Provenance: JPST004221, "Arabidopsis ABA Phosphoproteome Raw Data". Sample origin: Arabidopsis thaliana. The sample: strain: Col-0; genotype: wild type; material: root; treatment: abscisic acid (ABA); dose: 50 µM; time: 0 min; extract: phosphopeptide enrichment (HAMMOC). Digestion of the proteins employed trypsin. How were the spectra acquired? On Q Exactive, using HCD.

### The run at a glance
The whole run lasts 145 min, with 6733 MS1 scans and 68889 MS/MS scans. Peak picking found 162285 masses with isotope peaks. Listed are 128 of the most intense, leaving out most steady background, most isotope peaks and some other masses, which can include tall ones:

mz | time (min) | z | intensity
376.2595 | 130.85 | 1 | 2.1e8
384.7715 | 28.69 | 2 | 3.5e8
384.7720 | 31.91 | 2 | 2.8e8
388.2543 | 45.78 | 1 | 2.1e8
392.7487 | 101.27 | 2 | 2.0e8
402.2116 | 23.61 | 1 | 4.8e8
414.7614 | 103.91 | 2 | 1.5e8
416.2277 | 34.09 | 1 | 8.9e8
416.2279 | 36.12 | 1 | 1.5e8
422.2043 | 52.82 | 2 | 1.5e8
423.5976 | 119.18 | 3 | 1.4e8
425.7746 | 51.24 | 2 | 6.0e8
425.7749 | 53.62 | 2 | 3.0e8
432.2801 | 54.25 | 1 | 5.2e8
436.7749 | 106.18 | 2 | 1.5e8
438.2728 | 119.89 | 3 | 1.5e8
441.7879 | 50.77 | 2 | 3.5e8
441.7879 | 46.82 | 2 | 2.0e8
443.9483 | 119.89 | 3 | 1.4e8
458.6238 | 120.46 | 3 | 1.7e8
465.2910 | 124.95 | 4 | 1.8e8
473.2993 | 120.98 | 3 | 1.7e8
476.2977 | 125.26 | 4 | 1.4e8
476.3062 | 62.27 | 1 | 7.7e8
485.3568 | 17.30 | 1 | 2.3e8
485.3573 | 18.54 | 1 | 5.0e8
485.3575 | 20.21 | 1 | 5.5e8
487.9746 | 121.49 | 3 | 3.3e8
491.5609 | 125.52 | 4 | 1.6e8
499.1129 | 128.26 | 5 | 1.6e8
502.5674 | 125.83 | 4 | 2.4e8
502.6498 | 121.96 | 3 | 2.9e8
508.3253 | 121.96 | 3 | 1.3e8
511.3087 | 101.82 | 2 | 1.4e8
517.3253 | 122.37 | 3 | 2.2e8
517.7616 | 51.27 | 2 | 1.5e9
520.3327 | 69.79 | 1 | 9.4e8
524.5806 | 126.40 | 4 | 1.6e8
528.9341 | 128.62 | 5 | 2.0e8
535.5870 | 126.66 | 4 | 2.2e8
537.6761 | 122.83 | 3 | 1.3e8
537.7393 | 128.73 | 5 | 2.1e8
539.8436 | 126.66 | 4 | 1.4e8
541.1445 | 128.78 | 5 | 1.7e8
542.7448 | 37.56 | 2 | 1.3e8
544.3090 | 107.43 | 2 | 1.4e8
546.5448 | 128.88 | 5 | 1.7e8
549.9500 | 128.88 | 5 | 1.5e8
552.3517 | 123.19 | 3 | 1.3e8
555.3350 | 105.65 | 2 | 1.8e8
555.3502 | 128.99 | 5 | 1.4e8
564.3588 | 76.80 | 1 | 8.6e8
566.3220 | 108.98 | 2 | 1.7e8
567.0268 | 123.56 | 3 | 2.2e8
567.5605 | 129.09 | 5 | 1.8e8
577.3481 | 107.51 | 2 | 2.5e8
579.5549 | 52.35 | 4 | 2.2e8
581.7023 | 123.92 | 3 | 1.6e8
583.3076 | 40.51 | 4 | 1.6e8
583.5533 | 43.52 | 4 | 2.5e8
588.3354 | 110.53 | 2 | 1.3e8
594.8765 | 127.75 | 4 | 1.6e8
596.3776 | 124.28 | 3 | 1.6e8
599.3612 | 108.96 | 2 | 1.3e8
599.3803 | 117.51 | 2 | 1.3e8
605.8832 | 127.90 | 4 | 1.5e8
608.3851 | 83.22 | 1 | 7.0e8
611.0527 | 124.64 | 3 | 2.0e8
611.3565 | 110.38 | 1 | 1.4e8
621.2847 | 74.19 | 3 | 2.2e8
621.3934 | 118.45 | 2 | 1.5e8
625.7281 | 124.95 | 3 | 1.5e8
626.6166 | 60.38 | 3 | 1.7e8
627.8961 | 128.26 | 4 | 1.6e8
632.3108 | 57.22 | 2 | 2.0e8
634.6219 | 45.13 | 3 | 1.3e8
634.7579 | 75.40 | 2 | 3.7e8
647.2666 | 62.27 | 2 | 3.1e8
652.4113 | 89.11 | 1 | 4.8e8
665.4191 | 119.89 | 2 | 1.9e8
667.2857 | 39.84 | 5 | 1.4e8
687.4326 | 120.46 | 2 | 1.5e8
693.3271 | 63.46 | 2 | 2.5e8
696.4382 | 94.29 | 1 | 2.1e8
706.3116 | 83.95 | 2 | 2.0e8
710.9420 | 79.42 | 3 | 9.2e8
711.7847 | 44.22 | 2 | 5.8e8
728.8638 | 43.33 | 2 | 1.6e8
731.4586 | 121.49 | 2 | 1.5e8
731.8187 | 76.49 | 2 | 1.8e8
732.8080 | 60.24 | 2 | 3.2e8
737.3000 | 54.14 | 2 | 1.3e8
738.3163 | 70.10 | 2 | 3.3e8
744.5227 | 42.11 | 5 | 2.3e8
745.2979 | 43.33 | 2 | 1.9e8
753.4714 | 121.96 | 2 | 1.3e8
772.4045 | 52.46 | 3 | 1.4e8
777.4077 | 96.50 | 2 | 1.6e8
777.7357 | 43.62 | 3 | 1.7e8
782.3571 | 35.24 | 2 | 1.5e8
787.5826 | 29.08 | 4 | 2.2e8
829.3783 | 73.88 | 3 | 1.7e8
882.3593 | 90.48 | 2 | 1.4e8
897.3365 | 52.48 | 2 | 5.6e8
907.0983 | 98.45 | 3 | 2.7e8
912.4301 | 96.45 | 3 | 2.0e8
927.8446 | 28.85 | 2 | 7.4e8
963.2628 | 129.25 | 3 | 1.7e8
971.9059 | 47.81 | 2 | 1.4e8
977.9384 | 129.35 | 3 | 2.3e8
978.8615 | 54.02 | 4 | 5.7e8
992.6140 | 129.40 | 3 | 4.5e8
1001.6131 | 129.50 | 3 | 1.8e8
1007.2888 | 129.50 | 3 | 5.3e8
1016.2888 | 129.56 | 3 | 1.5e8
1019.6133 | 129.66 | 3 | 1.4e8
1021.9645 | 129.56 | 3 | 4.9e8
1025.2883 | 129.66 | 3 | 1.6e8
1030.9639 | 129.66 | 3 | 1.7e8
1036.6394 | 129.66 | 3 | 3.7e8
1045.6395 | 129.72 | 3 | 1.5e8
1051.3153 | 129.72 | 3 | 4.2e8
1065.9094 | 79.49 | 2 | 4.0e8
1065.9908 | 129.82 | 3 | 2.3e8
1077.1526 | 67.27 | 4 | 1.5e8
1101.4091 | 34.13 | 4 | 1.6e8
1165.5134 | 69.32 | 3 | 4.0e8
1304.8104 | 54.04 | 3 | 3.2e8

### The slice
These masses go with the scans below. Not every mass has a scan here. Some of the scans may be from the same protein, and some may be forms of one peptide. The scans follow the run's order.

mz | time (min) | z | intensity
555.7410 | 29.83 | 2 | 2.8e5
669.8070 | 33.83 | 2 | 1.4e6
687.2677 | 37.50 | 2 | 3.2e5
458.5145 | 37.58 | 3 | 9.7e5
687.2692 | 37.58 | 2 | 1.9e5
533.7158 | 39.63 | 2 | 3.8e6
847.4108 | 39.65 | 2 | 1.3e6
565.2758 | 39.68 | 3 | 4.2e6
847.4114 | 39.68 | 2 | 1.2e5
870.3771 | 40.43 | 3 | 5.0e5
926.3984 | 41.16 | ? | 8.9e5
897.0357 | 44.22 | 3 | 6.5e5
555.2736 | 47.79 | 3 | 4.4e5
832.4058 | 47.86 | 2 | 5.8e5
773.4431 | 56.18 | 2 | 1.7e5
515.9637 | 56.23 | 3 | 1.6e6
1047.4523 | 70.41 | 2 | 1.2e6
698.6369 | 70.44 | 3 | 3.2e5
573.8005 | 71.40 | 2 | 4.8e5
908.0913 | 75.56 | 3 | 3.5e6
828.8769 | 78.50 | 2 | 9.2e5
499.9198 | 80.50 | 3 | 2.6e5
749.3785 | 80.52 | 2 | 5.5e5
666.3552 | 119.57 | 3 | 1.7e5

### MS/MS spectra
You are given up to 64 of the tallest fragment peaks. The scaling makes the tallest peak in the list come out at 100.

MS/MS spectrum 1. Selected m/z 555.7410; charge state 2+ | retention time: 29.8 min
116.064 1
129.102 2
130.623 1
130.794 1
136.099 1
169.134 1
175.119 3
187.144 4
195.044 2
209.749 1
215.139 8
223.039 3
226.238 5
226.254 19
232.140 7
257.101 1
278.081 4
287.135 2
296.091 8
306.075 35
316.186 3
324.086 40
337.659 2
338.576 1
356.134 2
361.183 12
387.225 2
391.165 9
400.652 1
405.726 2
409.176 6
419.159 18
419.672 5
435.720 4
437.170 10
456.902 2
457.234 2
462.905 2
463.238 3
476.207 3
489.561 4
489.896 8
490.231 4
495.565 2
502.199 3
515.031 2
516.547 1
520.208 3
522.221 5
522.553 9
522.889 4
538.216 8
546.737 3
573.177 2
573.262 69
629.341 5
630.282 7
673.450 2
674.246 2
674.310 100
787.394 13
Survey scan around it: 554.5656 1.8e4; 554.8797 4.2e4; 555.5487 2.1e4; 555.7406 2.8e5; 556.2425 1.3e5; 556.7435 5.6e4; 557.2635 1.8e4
Ranking: {"C[Trioxidation]ATITPDEGR": "85%", "another sequence or form": "15%"}
From: Cytosolic isocitrate dehydrogenase [NADP] (CICDH, Q9SRZ6) (or a close relative)
Labelled peaks:
- y6, 674.310
- y5, 573.262
- b3, 324.086
- b3-H2O, 306.075
- b4-H2O, 419.159
- y7, 787.394
- y3, 361.183
- b4, 437.170
- b5, 538.216
- a3, 296.091
- int TI, 215.139
- y2, 232.140
- a4, 409.176
- int TI-CO, 187.144
- y8-H2O²⁺, 435.720
- y1, 175.119
- int TIT, 316.186
- b2, 223.039
- y4, 476.207
- precursor-H2O²⁺, 546.737
- b5-H2O, 520.208
- y6²⁺, 337.659
- int ATIT, 387.225
- y5²⁺, 287.135
- a2, 195.044

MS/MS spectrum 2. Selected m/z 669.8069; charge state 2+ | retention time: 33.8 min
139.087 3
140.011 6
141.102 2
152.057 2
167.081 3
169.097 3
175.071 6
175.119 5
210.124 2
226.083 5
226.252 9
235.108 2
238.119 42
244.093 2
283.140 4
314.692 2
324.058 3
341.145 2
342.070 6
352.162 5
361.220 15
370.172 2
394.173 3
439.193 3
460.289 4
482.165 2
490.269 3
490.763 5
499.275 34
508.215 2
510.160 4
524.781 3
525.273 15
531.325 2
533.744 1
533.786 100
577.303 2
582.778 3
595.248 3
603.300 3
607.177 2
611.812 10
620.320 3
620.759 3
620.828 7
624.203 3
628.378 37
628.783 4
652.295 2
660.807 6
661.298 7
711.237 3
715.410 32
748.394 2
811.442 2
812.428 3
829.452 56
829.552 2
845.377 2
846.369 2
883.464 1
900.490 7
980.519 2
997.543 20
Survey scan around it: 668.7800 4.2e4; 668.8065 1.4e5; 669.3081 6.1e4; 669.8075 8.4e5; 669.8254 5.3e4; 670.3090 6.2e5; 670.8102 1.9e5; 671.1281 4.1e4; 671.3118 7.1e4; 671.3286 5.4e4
Ranking: {"SSS[Phospho]PANSPAVSVR": "99%"}
From: Uncharacterized protein T31B5_80 (T31B5_80, Q9LYV0)
Labelled peaks:
- y11-H3PO4²⁺, 533.786
- y8, 829.452
- y6, 628.378
- y10²⁺, 499.275
- y7, 715.410
- y10, 997.543
- y3, 361.220
- y9, 900.490
- precursor-NH3²⁺, 661.298
- precursor-H2O²⁺, 660.807
- b3, 342.070
- b2, 175.071
- y1, 175.119
- y10-NH3²⁺, 490.763
- b5, 510.160
- int PAN, 283.140
- y4, 460.289
- y8-NH3, 812.428
- int PA, 169.097
- b3-H2O, 324.058
- b7, 711.237
- y10-H2O²⁺, 490.269
- y11²⁺, 582.778
- b6, 624.203
- y5, 531.325
- b4-H3PO4, 341.145
- int PA-CO, 141.102
- int PANS, 370.172
- y12-H3PO4²⁺, 577.303
- b3-H3PO4, 244.093
- a5, 482.165
- y8-H2O, 811.442
- b6-NH3, 607.177
- y10-NH3, 980.519
- y6²⁺, 314.692
- y9-NH3, 883.464

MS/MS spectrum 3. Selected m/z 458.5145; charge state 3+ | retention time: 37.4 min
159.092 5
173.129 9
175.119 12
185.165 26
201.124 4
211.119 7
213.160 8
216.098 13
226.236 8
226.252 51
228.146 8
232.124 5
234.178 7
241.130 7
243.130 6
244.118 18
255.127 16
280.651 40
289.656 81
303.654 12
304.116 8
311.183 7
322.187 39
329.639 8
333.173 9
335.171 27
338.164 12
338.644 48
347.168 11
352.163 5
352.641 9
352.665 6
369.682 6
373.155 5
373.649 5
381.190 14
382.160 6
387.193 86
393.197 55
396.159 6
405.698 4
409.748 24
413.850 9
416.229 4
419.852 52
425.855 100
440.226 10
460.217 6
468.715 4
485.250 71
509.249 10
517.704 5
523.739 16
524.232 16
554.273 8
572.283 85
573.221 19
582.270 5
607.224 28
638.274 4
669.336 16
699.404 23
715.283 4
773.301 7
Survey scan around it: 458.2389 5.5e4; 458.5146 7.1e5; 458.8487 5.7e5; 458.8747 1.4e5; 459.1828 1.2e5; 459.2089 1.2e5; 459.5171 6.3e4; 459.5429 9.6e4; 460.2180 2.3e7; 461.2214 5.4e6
Ranking: {"ART[Phospho]ES[Phospho]PSYFR": "99%"}
From: Uncharacterized protein T31B5_80 (T31B5_80, Q9LYV0)
Labelled peaks:
- precursor-H3PO4³⁺, 425.855
- y4, 572.283
- y3, 485.250
- y2, 322.187
- b5-H3PO4, 607.224
- y5²⁺, 335.171
- y5, 669.336
- y1, 175.119
- b4-H3PO4, 440.226
- b6-H3PO4²⁺, 352.641
- b2, 228.146
- y4-H2O, 554.273
- b5-H3PO4²⁺, 304.116
- b2-NH3, 211.119
- b3-H3PO4, 311.183
- y3²⁺, 243.130
- b7-H3PO4²⁺, 396.159
- y6-H3PO4²⁺, 369.682

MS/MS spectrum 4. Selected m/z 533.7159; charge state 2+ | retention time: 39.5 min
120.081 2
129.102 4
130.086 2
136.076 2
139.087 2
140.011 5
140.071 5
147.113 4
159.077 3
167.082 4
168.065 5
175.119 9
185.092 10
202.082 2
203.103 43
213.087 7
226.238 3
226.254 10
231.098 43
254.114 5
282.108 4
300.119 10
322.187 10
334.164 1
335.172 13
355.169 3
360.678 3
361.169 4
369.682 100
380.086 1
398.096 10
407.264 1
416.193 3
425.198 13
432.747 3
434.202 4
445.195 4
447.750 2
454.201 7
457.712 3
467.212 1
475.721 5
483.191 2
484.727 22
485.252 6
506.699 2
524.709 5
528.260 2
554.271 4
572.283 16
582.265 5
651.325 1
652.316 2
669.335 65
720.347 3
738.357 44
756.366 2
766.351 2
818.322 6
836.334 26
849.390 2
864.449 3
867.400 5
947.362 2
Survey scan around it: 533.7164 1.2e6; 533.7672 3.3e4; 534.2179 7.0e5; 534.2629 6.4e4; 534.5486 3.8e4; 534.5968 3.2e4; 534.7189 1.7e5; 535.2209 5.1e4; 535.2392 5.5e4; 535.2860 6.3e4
Relative to scan 3, the neutral mass is about 307.10 Da lighter. Recurring here: scan 3's y1, y2, y3, y4, y5 and y5²⁺.
Ranking: {"TES[Phospho]PSYFR": "99%"}
From: Uncharacterized protein T31B5_80 (T31B5_80, Q9LYV0)
Labelled peaks:
- y6-H3PO4²⁺, 369.682
- y5, 669.335
- y6-H3PO4, 738.357
- b2, 231.098
- a2, 203.103
- y6, 836.334
- precursor-H3PO4²⁺, 484.727
- y4, 572.283
- y5²⁺, 335.172
- b3-H3PO4, 300.119
- y2, 322.187
- b3, 398.096
- int PS, 185.092
- y1, 175.119
- b2-H2O, 213.087
- y3, 485.252
- y6-H2O, 818.322
- precursor-H2O²⁺, 524.709
- y7-H3PO4, 867.400
- y7-H3PO4²⁺, 434.202
- int PS-H2O, 167.082
- y4-H2O, 554.271
- y7²⁺, 483.191
- immonium Y, 136.076
- y7-H2O, 947.362
- immonium F, 120.081
- y5-H2O, 651.325
- b3-H2O, 380.086

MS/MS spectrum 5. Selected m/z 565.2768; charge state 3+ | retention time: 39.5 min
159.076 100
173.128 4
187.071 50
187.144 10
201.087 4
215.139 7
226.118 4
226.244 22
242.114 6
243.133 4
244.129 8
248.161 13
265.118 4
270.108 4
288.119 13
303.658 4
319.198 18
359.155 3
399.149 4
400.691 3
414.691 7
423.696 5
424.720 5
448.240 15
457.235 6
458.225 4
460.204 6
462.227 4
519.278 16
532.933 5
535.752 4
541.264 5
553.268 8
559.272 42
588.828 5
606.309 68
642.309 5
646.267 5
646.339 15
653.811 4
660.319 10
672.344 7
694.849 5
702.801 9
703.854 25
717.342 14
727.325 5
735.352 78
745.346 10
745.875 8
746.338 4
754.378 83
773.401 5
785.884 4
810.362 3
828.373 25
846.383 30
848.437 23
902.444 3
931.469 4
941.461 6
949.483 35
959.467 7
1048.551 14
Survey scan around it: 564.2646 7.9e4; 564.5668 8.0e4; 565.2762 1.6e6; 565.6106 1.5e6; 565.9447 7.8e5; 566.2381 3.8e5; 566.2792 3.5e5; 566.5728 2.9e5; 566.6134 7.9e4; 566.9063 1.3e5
Ranking: {"DATDDKVTIESAEATK": "99%"}
From: Cytosolic isocitrate dehydrogenase [NADP] (CICDH, Q9SRZ6)
Labelled peaks:
- a2, 159.076
- y14²⁺, 754.378
- y7, 735.352
- y6, 606.309
- b2, 187.071
- precursor-H2O³⁺, 559.272
- y9, 949.483
- b8, 846.383
- y13²⁺, 703.854
- b8-H2O, 828.373
- y8, 848.437
- y3, 319.198
- y5, 519.278
- y12²⁺, 646.339
- y4, 448.240
- y7-H2O, 717.342
- y10, 1048.551
- y2, 248.161
- b3, 288.119
- int TI-CO, 187.144
- int DK, 244.129
- b9, 959.467
- b8-H2O²⁺, 414.691
- int TI, 215.139
- b9-H2O, 941.461
- int TDDK, 460.204
- y11²⁺, 588.828
- y8²⁺, 424.720
- b7-H2O, 727.325
- b6, 646.267
- y13-H2O²⁺, 694.849
- b8²⁺, 423.696
- y6²⁺, 303.658
- y9-H2O, 931.469
- b10-H2O²⁺, 535.752
- int AE, 201.087
- b3-H2O, 270.108
- int DDKV, 458.225
- int IE, 243.133
- int DDK, 359.155

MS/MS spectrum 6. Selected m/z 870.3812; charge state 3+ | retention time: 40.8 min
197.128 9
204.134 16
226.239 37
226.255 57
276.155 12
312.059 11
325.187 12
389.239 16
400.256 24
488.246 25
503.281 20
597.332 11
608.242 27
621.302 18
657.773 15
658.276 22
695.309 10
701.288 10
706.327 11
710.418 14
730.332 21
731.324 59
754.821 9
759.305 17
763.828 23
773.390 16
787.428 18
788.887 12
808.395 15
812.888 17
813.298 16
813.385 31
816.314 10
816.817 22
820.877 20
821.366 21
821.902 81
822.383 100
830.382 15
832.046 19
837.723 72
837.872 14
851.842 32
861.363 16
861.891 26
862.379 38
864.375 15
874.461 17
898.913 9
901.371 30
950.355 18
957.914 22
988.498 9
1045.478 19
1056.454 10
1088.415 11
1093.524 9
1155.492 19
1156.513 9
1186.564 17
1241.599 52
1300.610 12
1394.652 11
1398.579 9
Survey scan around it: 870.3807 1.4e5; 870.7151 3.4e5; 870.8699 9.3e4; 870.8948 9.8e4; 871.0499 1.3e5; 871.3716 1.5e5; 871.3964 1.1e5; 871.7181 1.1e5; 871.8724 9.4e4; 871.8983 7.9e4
Ranking: {"AGESSHEDHHQVSDDAVLGAS[Phospho]PVGK": "99%"}
From: Transcription factor bHLH74 (BHLH74, Q6NKN9)
Labelled peaks:
- precursor-H3PO4³⁺, 837.723
- b16²⁺, 851.842
- b17²⁺, 901.371
- b11²⁺, 608.242
- y4, 400.256
- b12²⁺ M+1, 658.276
- b18²⁺, 957.914
- b9, 950.355
- b8, 813.298
- y2, 204.134
- b12²⁺, 657.773
- y8, 808.395
- precursor-H2O³⁺, 864.375
- y16²⁺, 830.382
- y8-H3PO4, 710.418
- y14, 1394.652
- y7-H3PO4, 597.332
- b15²⁺, 816.314
- b21-H3PO4²⁺, 1056.454
- b13²⁺, 701.288
- y7, 695.309
- y17²⁺, 898.913
- y11, 1093.524

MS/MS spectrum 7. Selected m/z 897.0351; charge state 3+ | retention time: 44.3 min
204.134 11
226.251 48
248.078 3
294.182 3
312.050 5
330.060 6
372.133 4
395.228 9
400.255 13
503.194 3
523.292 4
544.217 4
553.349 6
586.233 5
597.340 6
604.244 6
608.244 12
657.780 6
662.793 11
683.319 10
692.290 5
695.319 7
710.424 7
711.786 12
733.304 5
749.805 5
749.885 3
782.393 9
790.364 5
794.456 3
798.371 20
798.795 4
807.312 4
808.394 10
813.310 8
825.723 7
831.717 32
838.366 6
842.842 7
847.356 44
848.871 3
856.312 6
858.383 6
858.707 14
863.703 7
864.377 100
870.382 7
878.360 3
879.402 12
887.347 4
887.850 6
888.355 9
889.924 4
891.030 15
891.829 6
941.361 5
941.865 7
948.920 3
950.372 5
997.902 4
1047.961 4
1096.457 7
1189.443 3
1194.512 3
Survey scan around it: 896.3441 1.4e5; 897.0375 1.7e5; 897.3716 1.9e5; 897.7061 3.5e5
Against scan 6, the neutral mass is about 79.96 Da heavier. The peaks in common include that scan's b8, b9, b11²⁺, b12²⁺, y2, y4, y7 and y8. Moved by the same mass, divided by the ion's charge: scan 6's b15²⁺ to 856.312, b16²⁺ to 891.829, b17²⁺ to 941.361, b18²⁺ to 997.902, y16²⁺ to 870.382.
Ranking: {"AGESSHEDHHQVS[Phospho]DDAVLGAS[Phospho]PVGK": "99%"}
From: Transcription factor bHLH74 (BHLH74, Q6NKN9)
Labelled peaks:
- precursor-H3PO4³⁺, 864.377
- precursor-H2O³⁺, 891.030
- y4, 400.255
- b11²⁺, 608.244
- y2, 204.134
- y8, 808.394
- b8, 813.310
- y7, 695.319
- y8-H3PO4, 710.424
- b16-H3PO4²⁺, 842.842
- y16²⁺, 870.382
- b21-H3PO4²⁺, 1096.457
- b17²⁺ M+1, 941.865
- b12²⁺, 657.780
- b16²⁺, 891.829
- b15²⁺, 856.312
- y7-H3PO4, 597.340
- b9, 950.372
- b13-H3PO4²⁺, 692.290
- b14-H3PO4²⁺, 749.805
- b17²⁺, 941.361
- b18²⁺, 997.902
- y17-H3PO4²⁺, 889.924
- b15-H3PO4²⁺, 807.312
- b14²⁺, 798.795
- b10²⁺, 544.217
- b18-H3PO4²⁺, 948.920
- b23-H3PO4²⁺, 1194.512

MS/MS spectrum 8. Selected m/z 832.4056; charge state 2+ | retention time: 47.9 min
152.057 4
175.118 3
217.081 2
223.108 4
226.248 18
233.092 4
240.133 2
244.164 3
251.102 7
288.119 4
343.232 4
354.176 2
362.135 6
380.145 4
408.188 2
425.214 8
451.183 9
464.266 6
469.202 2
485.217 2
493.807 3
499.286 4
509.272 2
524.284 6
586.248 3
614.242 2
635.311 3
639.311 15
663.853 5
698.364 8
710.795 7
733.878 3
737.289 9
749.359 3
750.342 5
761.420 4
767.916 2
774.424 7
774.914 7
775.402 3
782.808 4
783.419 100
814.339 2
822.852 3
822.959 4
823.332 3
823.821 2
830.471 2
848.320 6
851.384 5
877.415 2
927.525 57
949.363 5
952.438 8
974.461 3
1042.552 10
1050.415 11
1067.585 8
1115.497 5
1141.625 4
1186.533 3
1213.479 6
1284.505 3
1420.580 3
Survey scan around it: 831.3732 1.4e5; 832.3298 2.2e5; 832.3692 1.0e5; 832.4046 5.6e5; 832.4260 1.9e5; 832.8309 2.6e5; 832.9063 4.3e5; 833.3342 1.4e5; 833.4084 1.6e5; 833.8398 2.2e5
Ranking: {"VAS[Phospho]NAVDPPKETLSR": "99%"}
From: BTB/POZ domain-containing protein At3g50780 (At3g50780, Q9SVM0)
Labelled peaks:
- precursor-H3PO4²⁺, 783.419
- y8, 927.525
- b7-H3PO4, 639.311
- y9, 1042.552
- b7, 737.289
- y13-H3PO4²⁺, 698.364
- b5-H3PO4, 425.214
- b6-H3PO4, 524.284
- y8²⁺, 464.266
- y12²⁺, 663.853
- y10, 1141.625
- y1, 175.118
- y14-H3PO4²⁺, 733.878
- b11-NH3²⁺, 586.248
- b4-H3PO4, 354.176
- b3-H3PO4, 240.133
- y7, 830.471

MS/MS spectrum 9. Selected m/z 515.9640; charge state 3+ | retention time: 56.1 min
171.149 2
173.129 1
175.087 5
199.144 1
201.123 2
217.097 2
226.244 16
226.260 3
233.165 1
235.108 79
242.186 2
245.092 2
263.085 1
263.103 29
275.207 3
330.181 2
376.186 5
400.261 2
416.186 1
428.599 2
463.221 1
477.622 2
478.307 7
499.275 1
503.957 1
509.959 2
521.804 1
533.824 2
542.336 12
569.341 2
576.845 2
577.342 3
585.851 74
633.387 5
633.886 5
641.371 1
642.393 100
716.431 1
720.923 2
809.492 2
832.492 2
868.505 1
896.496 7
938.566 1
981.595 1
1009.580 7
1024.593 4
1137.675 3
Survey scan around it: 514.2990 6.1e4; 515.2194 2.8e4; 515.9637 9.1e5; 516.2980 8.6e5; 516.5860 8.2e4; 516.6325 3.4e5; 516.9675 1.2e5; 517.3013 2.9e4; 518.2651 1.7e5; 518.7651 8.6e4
Ranking: {"DFLSQGVRPSALKK": "90%"}
From: Beta-glucosidase 23 (BGLU23, Q9SR37)
Labelled peaks:
- y12²⁺, 642.393
- a2, 235.108
- y11²⁺, 585.851
- b2, 263.103
- y10²⁺, 542.336
- y9²⁺, 478.307
- y12-NH3²⁺, 633.886
- b3, 376.186
- y12-H2O²⁺, 633.387
- y2, 275.207
- y11-NH3²⁺, 577.342
- y12³⁺, 428.599
- y10-NH3²⁺, 533.824
- int LS, 201.123
- precursor-H2O³⁺, 509.959
- y13³⁺, 477.622
- y11-H2O²⁺, 576.845
- y7²⁺, 400.261
- int LK, 242.186
- b2-H2O, 245.092
- b4, 463.221
- int LS-CO, 173.129

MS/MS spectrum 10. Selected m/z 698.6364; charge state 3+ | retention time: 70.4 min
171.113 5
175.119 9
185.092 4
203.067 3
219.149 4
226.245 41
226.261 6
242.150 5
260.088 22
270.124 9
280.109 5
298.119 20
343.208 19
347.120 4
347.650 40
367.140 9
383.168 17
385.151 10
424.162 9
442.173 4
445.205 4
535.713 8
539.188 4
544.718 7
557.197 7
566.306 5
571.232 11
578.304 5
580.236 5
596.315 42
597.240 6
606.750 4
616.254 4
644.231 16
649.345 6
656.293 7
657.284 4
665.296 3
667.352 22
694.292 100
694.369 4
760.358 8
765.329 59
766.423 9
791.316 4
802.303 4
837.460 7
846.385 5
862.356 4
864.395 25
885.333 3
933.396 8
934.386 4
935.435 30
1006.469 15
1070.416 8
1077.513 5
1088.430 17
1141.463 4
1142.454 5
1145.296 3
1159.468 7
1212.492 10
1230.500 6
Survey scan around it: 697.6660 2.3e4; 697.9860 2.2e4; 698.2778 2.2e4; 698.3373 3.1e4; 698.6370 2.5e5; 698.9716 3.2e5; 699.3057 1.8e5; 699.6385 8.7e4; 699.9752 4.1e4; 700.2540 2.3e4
Ranking: {"[Gln->pyro-Glu]-QWSGDSGTTNAAAVAPSS[Phospho]PAR": "85%", "[Gln->pyro-Glu]-QWSGDSGTTNAAAVAPS[Phospho]SPAR": "10%"}
From: Uncharacterized protein T31B5_80 (T31B5_80, Q9LYV0)
Labelled peaks (top candidate):
- y6, 694.292
- y7, 765.329
- y6-H3PO4, 596.315
- y6²⁺, 347.650
- y9, 935.435
- y8, 864.395
- y7-H3PO4, 667.352
- int SGD, 260.088
- b2, 298.119
- y3, 343.208
- y7²⁺, 383.168
- b11, 1088.430
- b6, 644.231
- y10, 1006.469
- b3, 385.151
- b13-H2O, 1212.492
- a2, 270.124
- b3-H2O, 367.140
- b4-H2O, 424.162
- y8-H3PO4, 766.423
- y1, 175.119
- b11-H2O, 1070.416
- b5, 557.197
- y9-H3PO4, 837.460
- b12, 1159.468
- y5, 597.240
- b13, 1230.500
- int AV, 171.113
- int AAV, 242.150
- y11, 1077.513
- b2-H2O, 280.109
- y8-H2O, 846.385
- int SGDS, 347.120
- b4, 442.173
- b8, 802.303
- b5-H2O, 539.188
- b12-H2O, 1141.463
- int PS, 185.092
- b9-H2O, 885.333
- int DS, 203.067

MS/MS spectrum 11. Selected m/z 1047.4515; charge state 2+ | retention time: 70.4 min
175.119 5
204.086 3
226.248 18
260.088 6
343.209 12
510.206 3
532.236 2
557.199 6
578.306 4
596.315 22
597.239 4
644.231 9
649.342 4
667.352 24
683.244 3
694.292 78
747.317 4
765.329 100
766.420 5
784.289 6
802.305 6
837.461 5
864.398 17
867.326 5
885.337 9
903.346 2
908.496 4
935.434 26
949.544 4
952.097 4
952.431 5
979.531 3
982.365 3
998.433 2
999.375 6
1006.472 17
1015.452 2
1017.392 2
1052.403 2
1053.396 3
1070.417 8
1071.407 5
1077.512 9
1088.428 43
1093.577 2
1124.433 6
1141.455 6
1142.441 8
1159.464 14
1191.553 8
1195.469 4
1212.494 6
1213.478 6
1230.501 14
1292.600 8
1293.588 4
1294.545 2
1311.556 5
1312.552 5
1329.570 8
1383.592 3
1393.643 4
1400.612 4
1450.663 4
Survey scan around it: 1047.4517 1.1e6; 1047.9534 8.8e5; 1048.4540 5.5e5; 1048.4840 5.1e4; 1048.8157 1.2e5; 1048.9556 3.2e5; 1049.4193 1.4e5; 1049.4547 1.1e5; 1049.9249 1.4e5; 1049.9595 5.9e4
The same neutral mass as scan 10, at another charge and at about the same time. The peaks in common include scan 10's y3, y5, y6, y7, y8, y9, y10 and y11.
Ranking: {"[Gln->pyro-Glu]-QWSGDSGTTNAAAVAPSS[Phospho]PAR": "98%"}
From: Uncharacterized protein T31B5_80 (T31B5_80, Q9LYV0)
Labelled peaks:
- y7, 765.329
- y6, 694.292
- b11, 1088.428
- y9, 935.434
- y7-H3PO4, 667.352
- y6-H3PO4, 596.315
- y10, 1006.472
- y8, 864.398
- b12, 1159.464
- b13, 1230.501
- y3, 343.209
- b9-H2O, 885.337
- y11, 1077.512
- b6, 644.231
- y13, 1292.600
- b11-H2O, 1070.417
- b12-NH3, 1142.441
- b14, 1329.570
- y12, 1191.553
- b5, 557.199
- b13-H2O, 1212.494
- b12-H2O, 1141.455
- b13-NH3, 1213.478
- b8-H2O, 784.289
- int SGD, 260.088
- b8, 802.305
- b10-H2O, 999.375
- b11-NH3, 1071.407
- b14-NH3, 1312.552
- b14-H2O, 1311.556
- y1, 175.119
- y8-H3PO4, 766.420
- y9-H3PO4, 837.461
- y15, 1450.663
- y7-H2O, 747.317
- b15, 1400.612
- y14, 1393.643
- y10-H3PO4, 908.496
- y5, 597.239
- b7-H2O, 683.244
- b15-NH3, 1383.592
- y4, 510.206
- y11-H3PO4, 979.531
- b10, 1017.392
- b9, 903.346
- y12-H3PO4, 1093.577

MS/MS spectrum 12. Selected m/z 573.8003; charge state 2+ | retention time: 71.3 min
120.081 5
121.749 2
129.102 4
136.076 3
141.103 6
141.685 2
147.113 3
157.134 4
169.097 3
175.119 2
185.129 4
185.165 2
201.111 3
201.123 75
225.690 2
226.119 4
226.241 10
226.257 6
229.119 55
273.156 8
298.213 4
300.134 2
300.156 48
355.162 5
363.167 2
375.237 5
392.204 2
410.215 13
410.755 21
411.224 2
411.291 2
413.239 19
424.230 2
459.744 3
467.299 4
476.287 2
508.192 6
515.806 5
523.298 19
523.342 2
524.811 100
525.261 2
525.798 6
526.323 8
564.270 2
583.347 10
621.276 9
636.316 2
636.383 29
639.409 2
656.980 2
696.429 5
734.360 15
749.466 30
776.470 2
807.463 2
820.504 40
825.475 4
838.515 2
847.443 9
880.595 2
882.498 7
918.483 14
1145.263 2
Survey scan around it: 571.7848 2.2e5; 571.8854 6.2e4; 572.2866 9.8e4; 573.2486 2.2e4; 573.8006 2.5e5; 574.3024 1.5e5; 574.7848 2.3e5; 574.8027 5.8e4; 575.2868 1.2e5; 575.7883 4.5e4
Ranking: {"DLALIIHGS[Phospho]K": "99%"}
From: Cytosolic isocitrate dehydrogenase [NADP] (CICDH, Q9SRZ6)
Labelled peaks:
- precursor-H3PO4²⁺, 524.811
- a2, 201.123
- b2, 229.119
- b3, 300.156
- y8-H3PO4, 820.504
- y7-H3PO4, 749.466
- y6-H3PO4, 636.383
- y8-H3PO4²⁺, 410.755
- b4, 413.239
- y5-H3PO4, 523.298
- y6, 734.360
- y8, 918.483
- y4-H3PO4, 410.215
- y7, 847.443
- y5, 621.276
- b5, 526.323
- y3-H3PO4, 273.156
- y4, 508.192
- y7-H3PO4²⁺, 375.237
- y9-H3PO4²⁺, 467.299
- int LA, 185.129
- int LA-CO, 157.134
- y1-H2O, 129.102
- int LAL, 298.213
- y1, 147.113
- y8²⁺, 459.744
- b7, 776.470
- b6, 639.409
- y7²⁺, 424.230

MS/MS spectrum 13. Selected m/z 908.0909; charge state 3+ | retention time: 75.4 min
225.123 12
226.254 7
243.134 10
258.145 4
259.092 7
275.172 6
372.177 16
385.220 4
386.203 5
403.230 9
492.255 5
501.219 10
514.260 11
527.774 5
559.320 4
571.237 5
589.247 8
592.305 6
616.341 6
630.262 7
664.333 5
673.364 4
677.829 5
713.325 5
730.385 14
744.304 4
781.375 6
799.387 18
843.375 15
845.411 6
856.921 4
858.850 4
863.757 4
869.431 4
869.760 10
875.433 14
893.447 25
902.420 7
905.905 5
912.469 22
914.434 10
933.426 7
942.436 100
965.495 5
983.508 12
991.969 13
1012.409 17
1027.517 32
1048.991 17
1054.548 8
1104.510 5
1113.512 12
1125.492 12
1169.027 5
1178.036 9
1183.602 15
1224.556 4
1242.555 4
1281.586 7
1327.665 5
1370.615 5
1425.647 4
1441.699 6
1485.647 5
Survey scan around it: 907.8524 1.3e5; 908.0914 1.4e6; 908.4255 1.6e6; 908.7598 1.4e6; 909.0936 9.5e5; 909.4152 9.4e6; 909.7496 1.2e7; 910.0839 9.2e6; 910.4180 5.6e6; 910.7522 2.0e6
Ranking: {"ESEKDPLIAAENGSGVLS[Phospho]DGGGGVQQK": "99%"}
From: UDP-xylose transporter 3 (UXT3, Q8RXL8)
Labelled peaks:
- y11-H3PO4, 1027.517
- b8, 912.469
- b7, 799.387
- y10, 1012.409
- precursor-H3PO4³⁺, 875.433
- y8, 730.385
- b9, 983.508
- y11, 1125.492
- y11-H3PO4²⁺, 514.260
- y10-H3PO4, 914.434
- y3, 403.230
- b5, 589.247
- b10, 1054.548
- y13, 1281.586
- precursor-NH3³⁺, 902.420
- y2, 275.172
- b7-H2O, 781.375
- y9, 845.411
- y6, 616.341
- b13²⁺, 677.829
- b9²⁺, 492.255
- y3-NH3, 386.203
- b5-H2O, 571.237
- y19²⁺, 905.905
- b9-H2O, 965.495
- b10²⁺, 527.774
- y15-H3PO4²⁺, 664.333
- y15²⁺, 713.325
- y15-H3PO4, 1327.665
- y19-H3PO4²⁺, 856.921
- y7, 673.364
- y15, 1425.647
- y3-H2O, 385.220
- y12, 1224.556
- y2-NH3, 258.145
- y5, 559.320

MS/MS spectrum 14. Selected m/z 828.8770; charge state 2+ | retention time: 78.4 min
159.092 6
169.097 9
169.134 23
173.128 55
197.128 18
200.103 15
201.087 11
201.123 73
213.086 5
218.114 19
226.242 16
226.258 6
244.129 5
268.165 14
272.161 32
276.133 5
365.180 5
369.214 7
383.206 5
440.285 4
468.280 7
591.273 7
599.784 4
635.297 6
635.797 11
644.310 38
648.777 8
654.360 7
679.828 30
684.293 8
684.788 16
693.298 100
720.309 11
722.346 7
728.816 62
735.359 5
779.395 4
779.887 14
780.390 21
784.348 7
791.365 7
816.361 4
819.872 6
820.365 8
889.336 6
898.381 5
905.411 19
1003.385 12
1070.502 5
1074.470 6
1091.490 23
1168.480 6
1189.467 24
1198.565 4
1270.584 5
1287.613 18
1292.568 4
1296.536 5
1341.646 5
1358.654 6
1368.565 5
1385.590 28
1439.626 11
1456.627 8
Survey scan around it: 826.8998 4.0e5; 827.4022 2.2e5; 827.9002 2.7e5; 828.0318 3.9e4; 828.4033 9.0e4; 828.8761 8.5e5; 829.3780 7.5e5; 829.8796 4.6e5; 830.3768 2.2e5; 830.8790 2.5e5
Ranking: {"TVAPVWNS[Phospho]NKDFQA": "99%"}
From: UDP-xylose transporter 3 (UXT3, Q8RXL8)
Labelled peaks:
- y11²⁺, 693.298
- b2, 201.123
- y12²⁺, 728.816
- a2, 173.128
- y11-H3PO4²⁺, 644.310
- b3, 272.161
- y12-H3PO4²⁺, 679.828
- y11, 1385.590
- y9, 1189.467
- y9-H3PO4, 1091.490
- int PV-CO, 169.134
- precursor-H3PO4²⁺ M+1, 780.390
- y2, 218.114
- y8-H3PO4, 905.411
- int PV, 197.128
- y11-H3PO4, 1287.613
- y11-NH3²⁺, 684.788
- y2-H2O, 200.103
- precursor-H3PO4²⁺, 779.887
- int VAP, 268.165
- y8, 1003.385
- y2-NH3, 201.087
- b12, 1439.626
- int AP, 169.097
- y12, 1456.627
- y11-H2O²⁺, 684.293
- precursor-NH3²⁺, 820.365
- b4, 369.214
- y5-NH3, 591.273
- b5, 468.280
- y7-H3PO4, 791.365
- b6, 654.360
- y6, 722.346
- b13²⁺, 784.348
- y12-H3PO4, 1358.654
- immonium W, 159.092
- precursor-H2O²⁺, 819.872
- int FQ, 276.133
- int PVW, 383.206
- y3, 365.180
- int KD, 244.129
- y11-NH3, 1368.565
- b13-H3PO4²⁺, 735.359
- a5, 440.285
- b11, 1292.568

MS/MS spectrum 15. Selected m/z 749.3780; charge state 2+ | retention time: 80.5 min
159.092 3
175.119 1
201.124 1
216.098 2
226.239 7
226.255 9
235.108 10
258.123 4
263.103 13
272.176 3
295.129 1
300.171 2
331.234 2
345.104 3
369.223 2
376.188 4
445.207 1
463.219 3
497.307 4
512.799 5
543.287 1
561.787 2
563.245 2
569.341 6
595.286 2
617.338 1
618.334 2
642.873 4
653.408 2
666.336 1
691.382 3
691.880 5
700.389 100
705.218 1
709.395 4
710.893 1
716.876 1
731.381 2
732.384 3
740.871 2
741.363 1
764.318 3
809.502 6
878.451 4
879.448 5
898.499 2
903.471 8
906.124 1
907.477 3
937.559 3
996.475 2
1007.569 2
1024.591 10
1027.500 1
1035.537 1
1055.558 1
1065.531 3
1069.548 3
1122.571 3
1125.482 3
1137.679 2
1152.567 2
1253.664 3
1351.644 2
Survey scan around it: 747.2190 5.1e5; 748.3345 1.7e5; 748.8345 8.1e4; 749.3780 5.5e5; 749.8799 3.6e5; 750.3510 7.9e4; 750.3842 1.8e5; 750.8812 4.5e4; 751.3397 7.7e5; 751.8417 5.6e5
Relative to scan 9, this peptide measures about 48.13 Da lighter. Recurring here: that scan's b2, b3 and b4. Shifted by that mass, divided by the ion's charge: that scan's y11²⁺ to 561.787 (y10²⁺ here), y12²⁺ to 618.334 (y11²⁺ here).
Ranking: {"DFLSQGVRPS[Phospho]ALK": "99%"}
From: Beta-glucosidase 23 (BGLU23, Q9SR37)
Labelled peaks:
- precursor-H3PO4²⁺, 700.389
- b2, 263.103
- a2, 235.108
- y10-H3PO4, 1024.591
- b8, 903.471
- y11-H3PO4²⁺, 569.341
- y8-H3PO4, 809.502
- y10-H3PO4²⁺, 512.799
- b3, 376.188
- y5-H3PO4, 497.307
- y12-H3PO4²⁺, 642.873
- y10, 1122.571
- y9-H3PO4, 937.559
- b12-H3PO4, 1253.664
- b10-H3PO4, 1069.548
- y8, 907.477
- b4, 463.219
- y3, 331.234
- y6-H3PO4, 653.408
- y11²⁺, 618.334
- b12, 1351.644
- precursor-NH3²⁺, 740.871
- y10²⁺, 561.787
- y11-H3PO4, 1137.679
- int SQ, 216.098
- y5, 595.286
- b4-H2O, 445.207
- y9, 1035.537
- int LS, 201.124

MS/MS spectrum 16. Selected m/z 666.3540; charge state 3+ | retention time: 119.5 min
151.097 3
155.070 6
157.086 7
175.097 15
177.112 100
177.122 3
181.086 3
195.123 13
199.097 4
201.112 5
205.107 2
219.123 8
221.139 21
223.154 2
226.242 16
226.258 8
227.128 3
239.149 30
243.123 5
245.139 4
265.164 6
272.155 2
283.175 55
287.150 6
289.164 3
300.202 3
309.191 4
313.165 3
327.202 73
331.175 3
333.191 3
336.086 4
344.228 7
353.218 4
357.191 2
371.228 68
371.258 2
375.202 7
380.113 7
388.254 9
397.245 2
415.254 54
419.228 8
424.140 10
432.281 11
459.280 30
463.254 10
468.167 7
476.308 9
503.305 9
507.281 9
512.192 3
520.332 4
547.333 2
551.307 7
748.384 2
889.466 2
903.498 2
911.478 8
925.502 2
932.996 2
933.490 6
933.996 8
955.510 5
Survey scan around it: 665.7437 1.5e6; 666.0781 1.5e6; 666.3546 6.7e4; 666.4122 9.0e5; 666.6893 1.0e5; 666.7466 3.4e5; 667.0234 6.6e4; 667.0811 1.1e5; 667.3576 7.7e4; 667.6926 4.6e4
Ranking: no peptide assigned

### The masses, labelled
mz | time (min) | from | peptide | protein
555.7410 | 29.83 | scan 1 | C[Trioxidation]ATITPDEGR | CICDH (or a close relative)
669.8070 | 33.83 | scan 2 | SSS[Phospho]PANSPAVSVR | Uncharacterized protein T31B5_80 (Q9LYV0)
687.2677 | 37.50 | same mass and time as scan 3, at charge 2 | ART[Phospho]ES[Phospho]PSYFR | Uncharacterized protein T31B5_80 (Q9LYV0)
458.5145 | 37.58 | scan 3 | ART[Phospho]ES[Phospho]PSYFR | Uncharacterized protein T31B5_80 (Q9LYV0)
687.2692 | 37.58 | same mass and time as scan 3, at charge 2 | ART[Phospho]ES[Phospho]PSYFR | Uncharacterized protein T31B5_80 (Q9LYV0)
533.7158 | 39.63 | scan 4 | TES[Phospho]PSYFR | Uncharacterized protein T31B5_80 (Q9LYV0)
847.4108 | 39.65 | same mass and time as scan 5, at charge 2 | DATDDKVTIESAEATK | CICDH
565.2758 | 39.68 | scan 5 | DATDDKVTIESAEATK | CICDH
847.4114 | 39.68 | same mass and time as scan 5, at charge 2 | DATDDKVTIESAEATK | CICDH
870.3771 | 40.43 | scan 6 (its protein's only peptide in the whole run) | AGESSHEDHHQVSDDAVLGAS[Phospho]PVGK | BHLH74 (rests on one peptide)
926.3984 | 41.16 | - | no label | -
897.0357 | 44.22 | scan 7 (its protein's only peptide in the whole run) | AGESSHEDHHQVS[Phospho]DDAVLGAS[Phospho]PVGK | BHLH74 (rests on one peptide)
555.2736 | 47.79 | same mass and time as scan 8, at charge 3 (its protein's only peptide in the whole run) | VAS[Phospho]NAVDPPKETLSR | At3g50780 (rests on one peptide)
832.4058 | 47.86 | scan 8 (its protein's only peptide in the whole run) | VAS[Phospho]NAVDPPKETLSR | At3g50780 (rests on one peptide)
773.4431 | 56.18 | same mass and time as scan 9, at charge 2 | DFLSQGVRPSALKK | BGLU23
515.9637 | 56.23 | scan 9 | DFLSQGVRPSALKK | BGLU23
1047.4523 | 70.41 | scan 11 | [Gln->pyro-Glu]-QWSGDSGTTNAAAVAPSS[Phospho]PAR | Uncharacterized protein T31B5_80 (Q9LYV0)
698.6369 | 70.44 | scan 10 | [Gln->pyro-Glu]-QWSGDSGTTNAAAVAPSS[Phospho]PAR (site uncertain) | Uncharacterized protein T31B5_80 (Q9LYV0)
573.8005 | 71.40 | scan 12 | DLALIIHGS[Phospho]K | CICDH
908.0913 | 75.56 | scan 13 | ESEKDPLIAAENGSGVLS[Phospho]DGGGGVQQK | UXT3
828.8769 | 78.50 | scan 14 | TVAPVWNS[Phospho]NKDFQA | UXT3
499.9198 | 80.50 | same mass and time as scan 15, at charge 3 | DFLSQGVRPS[Phospho]ALK | BGLU23
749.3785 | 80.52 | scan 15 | DFLSQGVRPS[Phospho]ALK | BGLU23
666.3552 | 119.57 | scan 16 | no label | -

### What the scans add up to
- Scans 1, 5 and 12: 3 peptides of Cytosolic isocitrate dehydrogenase [NADP] (CICDH, Q9SRZ6). These scans cover residues 52-67, 75-84 and 375-384 of its 410 residues. 1 of the peptides could also come from a close relative.
- Scans 2, 3, 4, 10 and 11: 4 peptides of Uncharacterized protein T31B5_80 (T31B5_80, Q9LYV0). These scans cover residues 4-34 and 130-142 of its 576 residues.
- Scans 9 and 15: 2 peptides of Beta-glucosidase 23 (BGLU23, Q9SR37). These scans cover residues 508-521 of its 524 residues.
- Scans 13 and 14: 2 peptides of UDP-xylose transporter 3 (UXT3, Q8RXL8). These scans cover residues 317-357 of its 357 residues.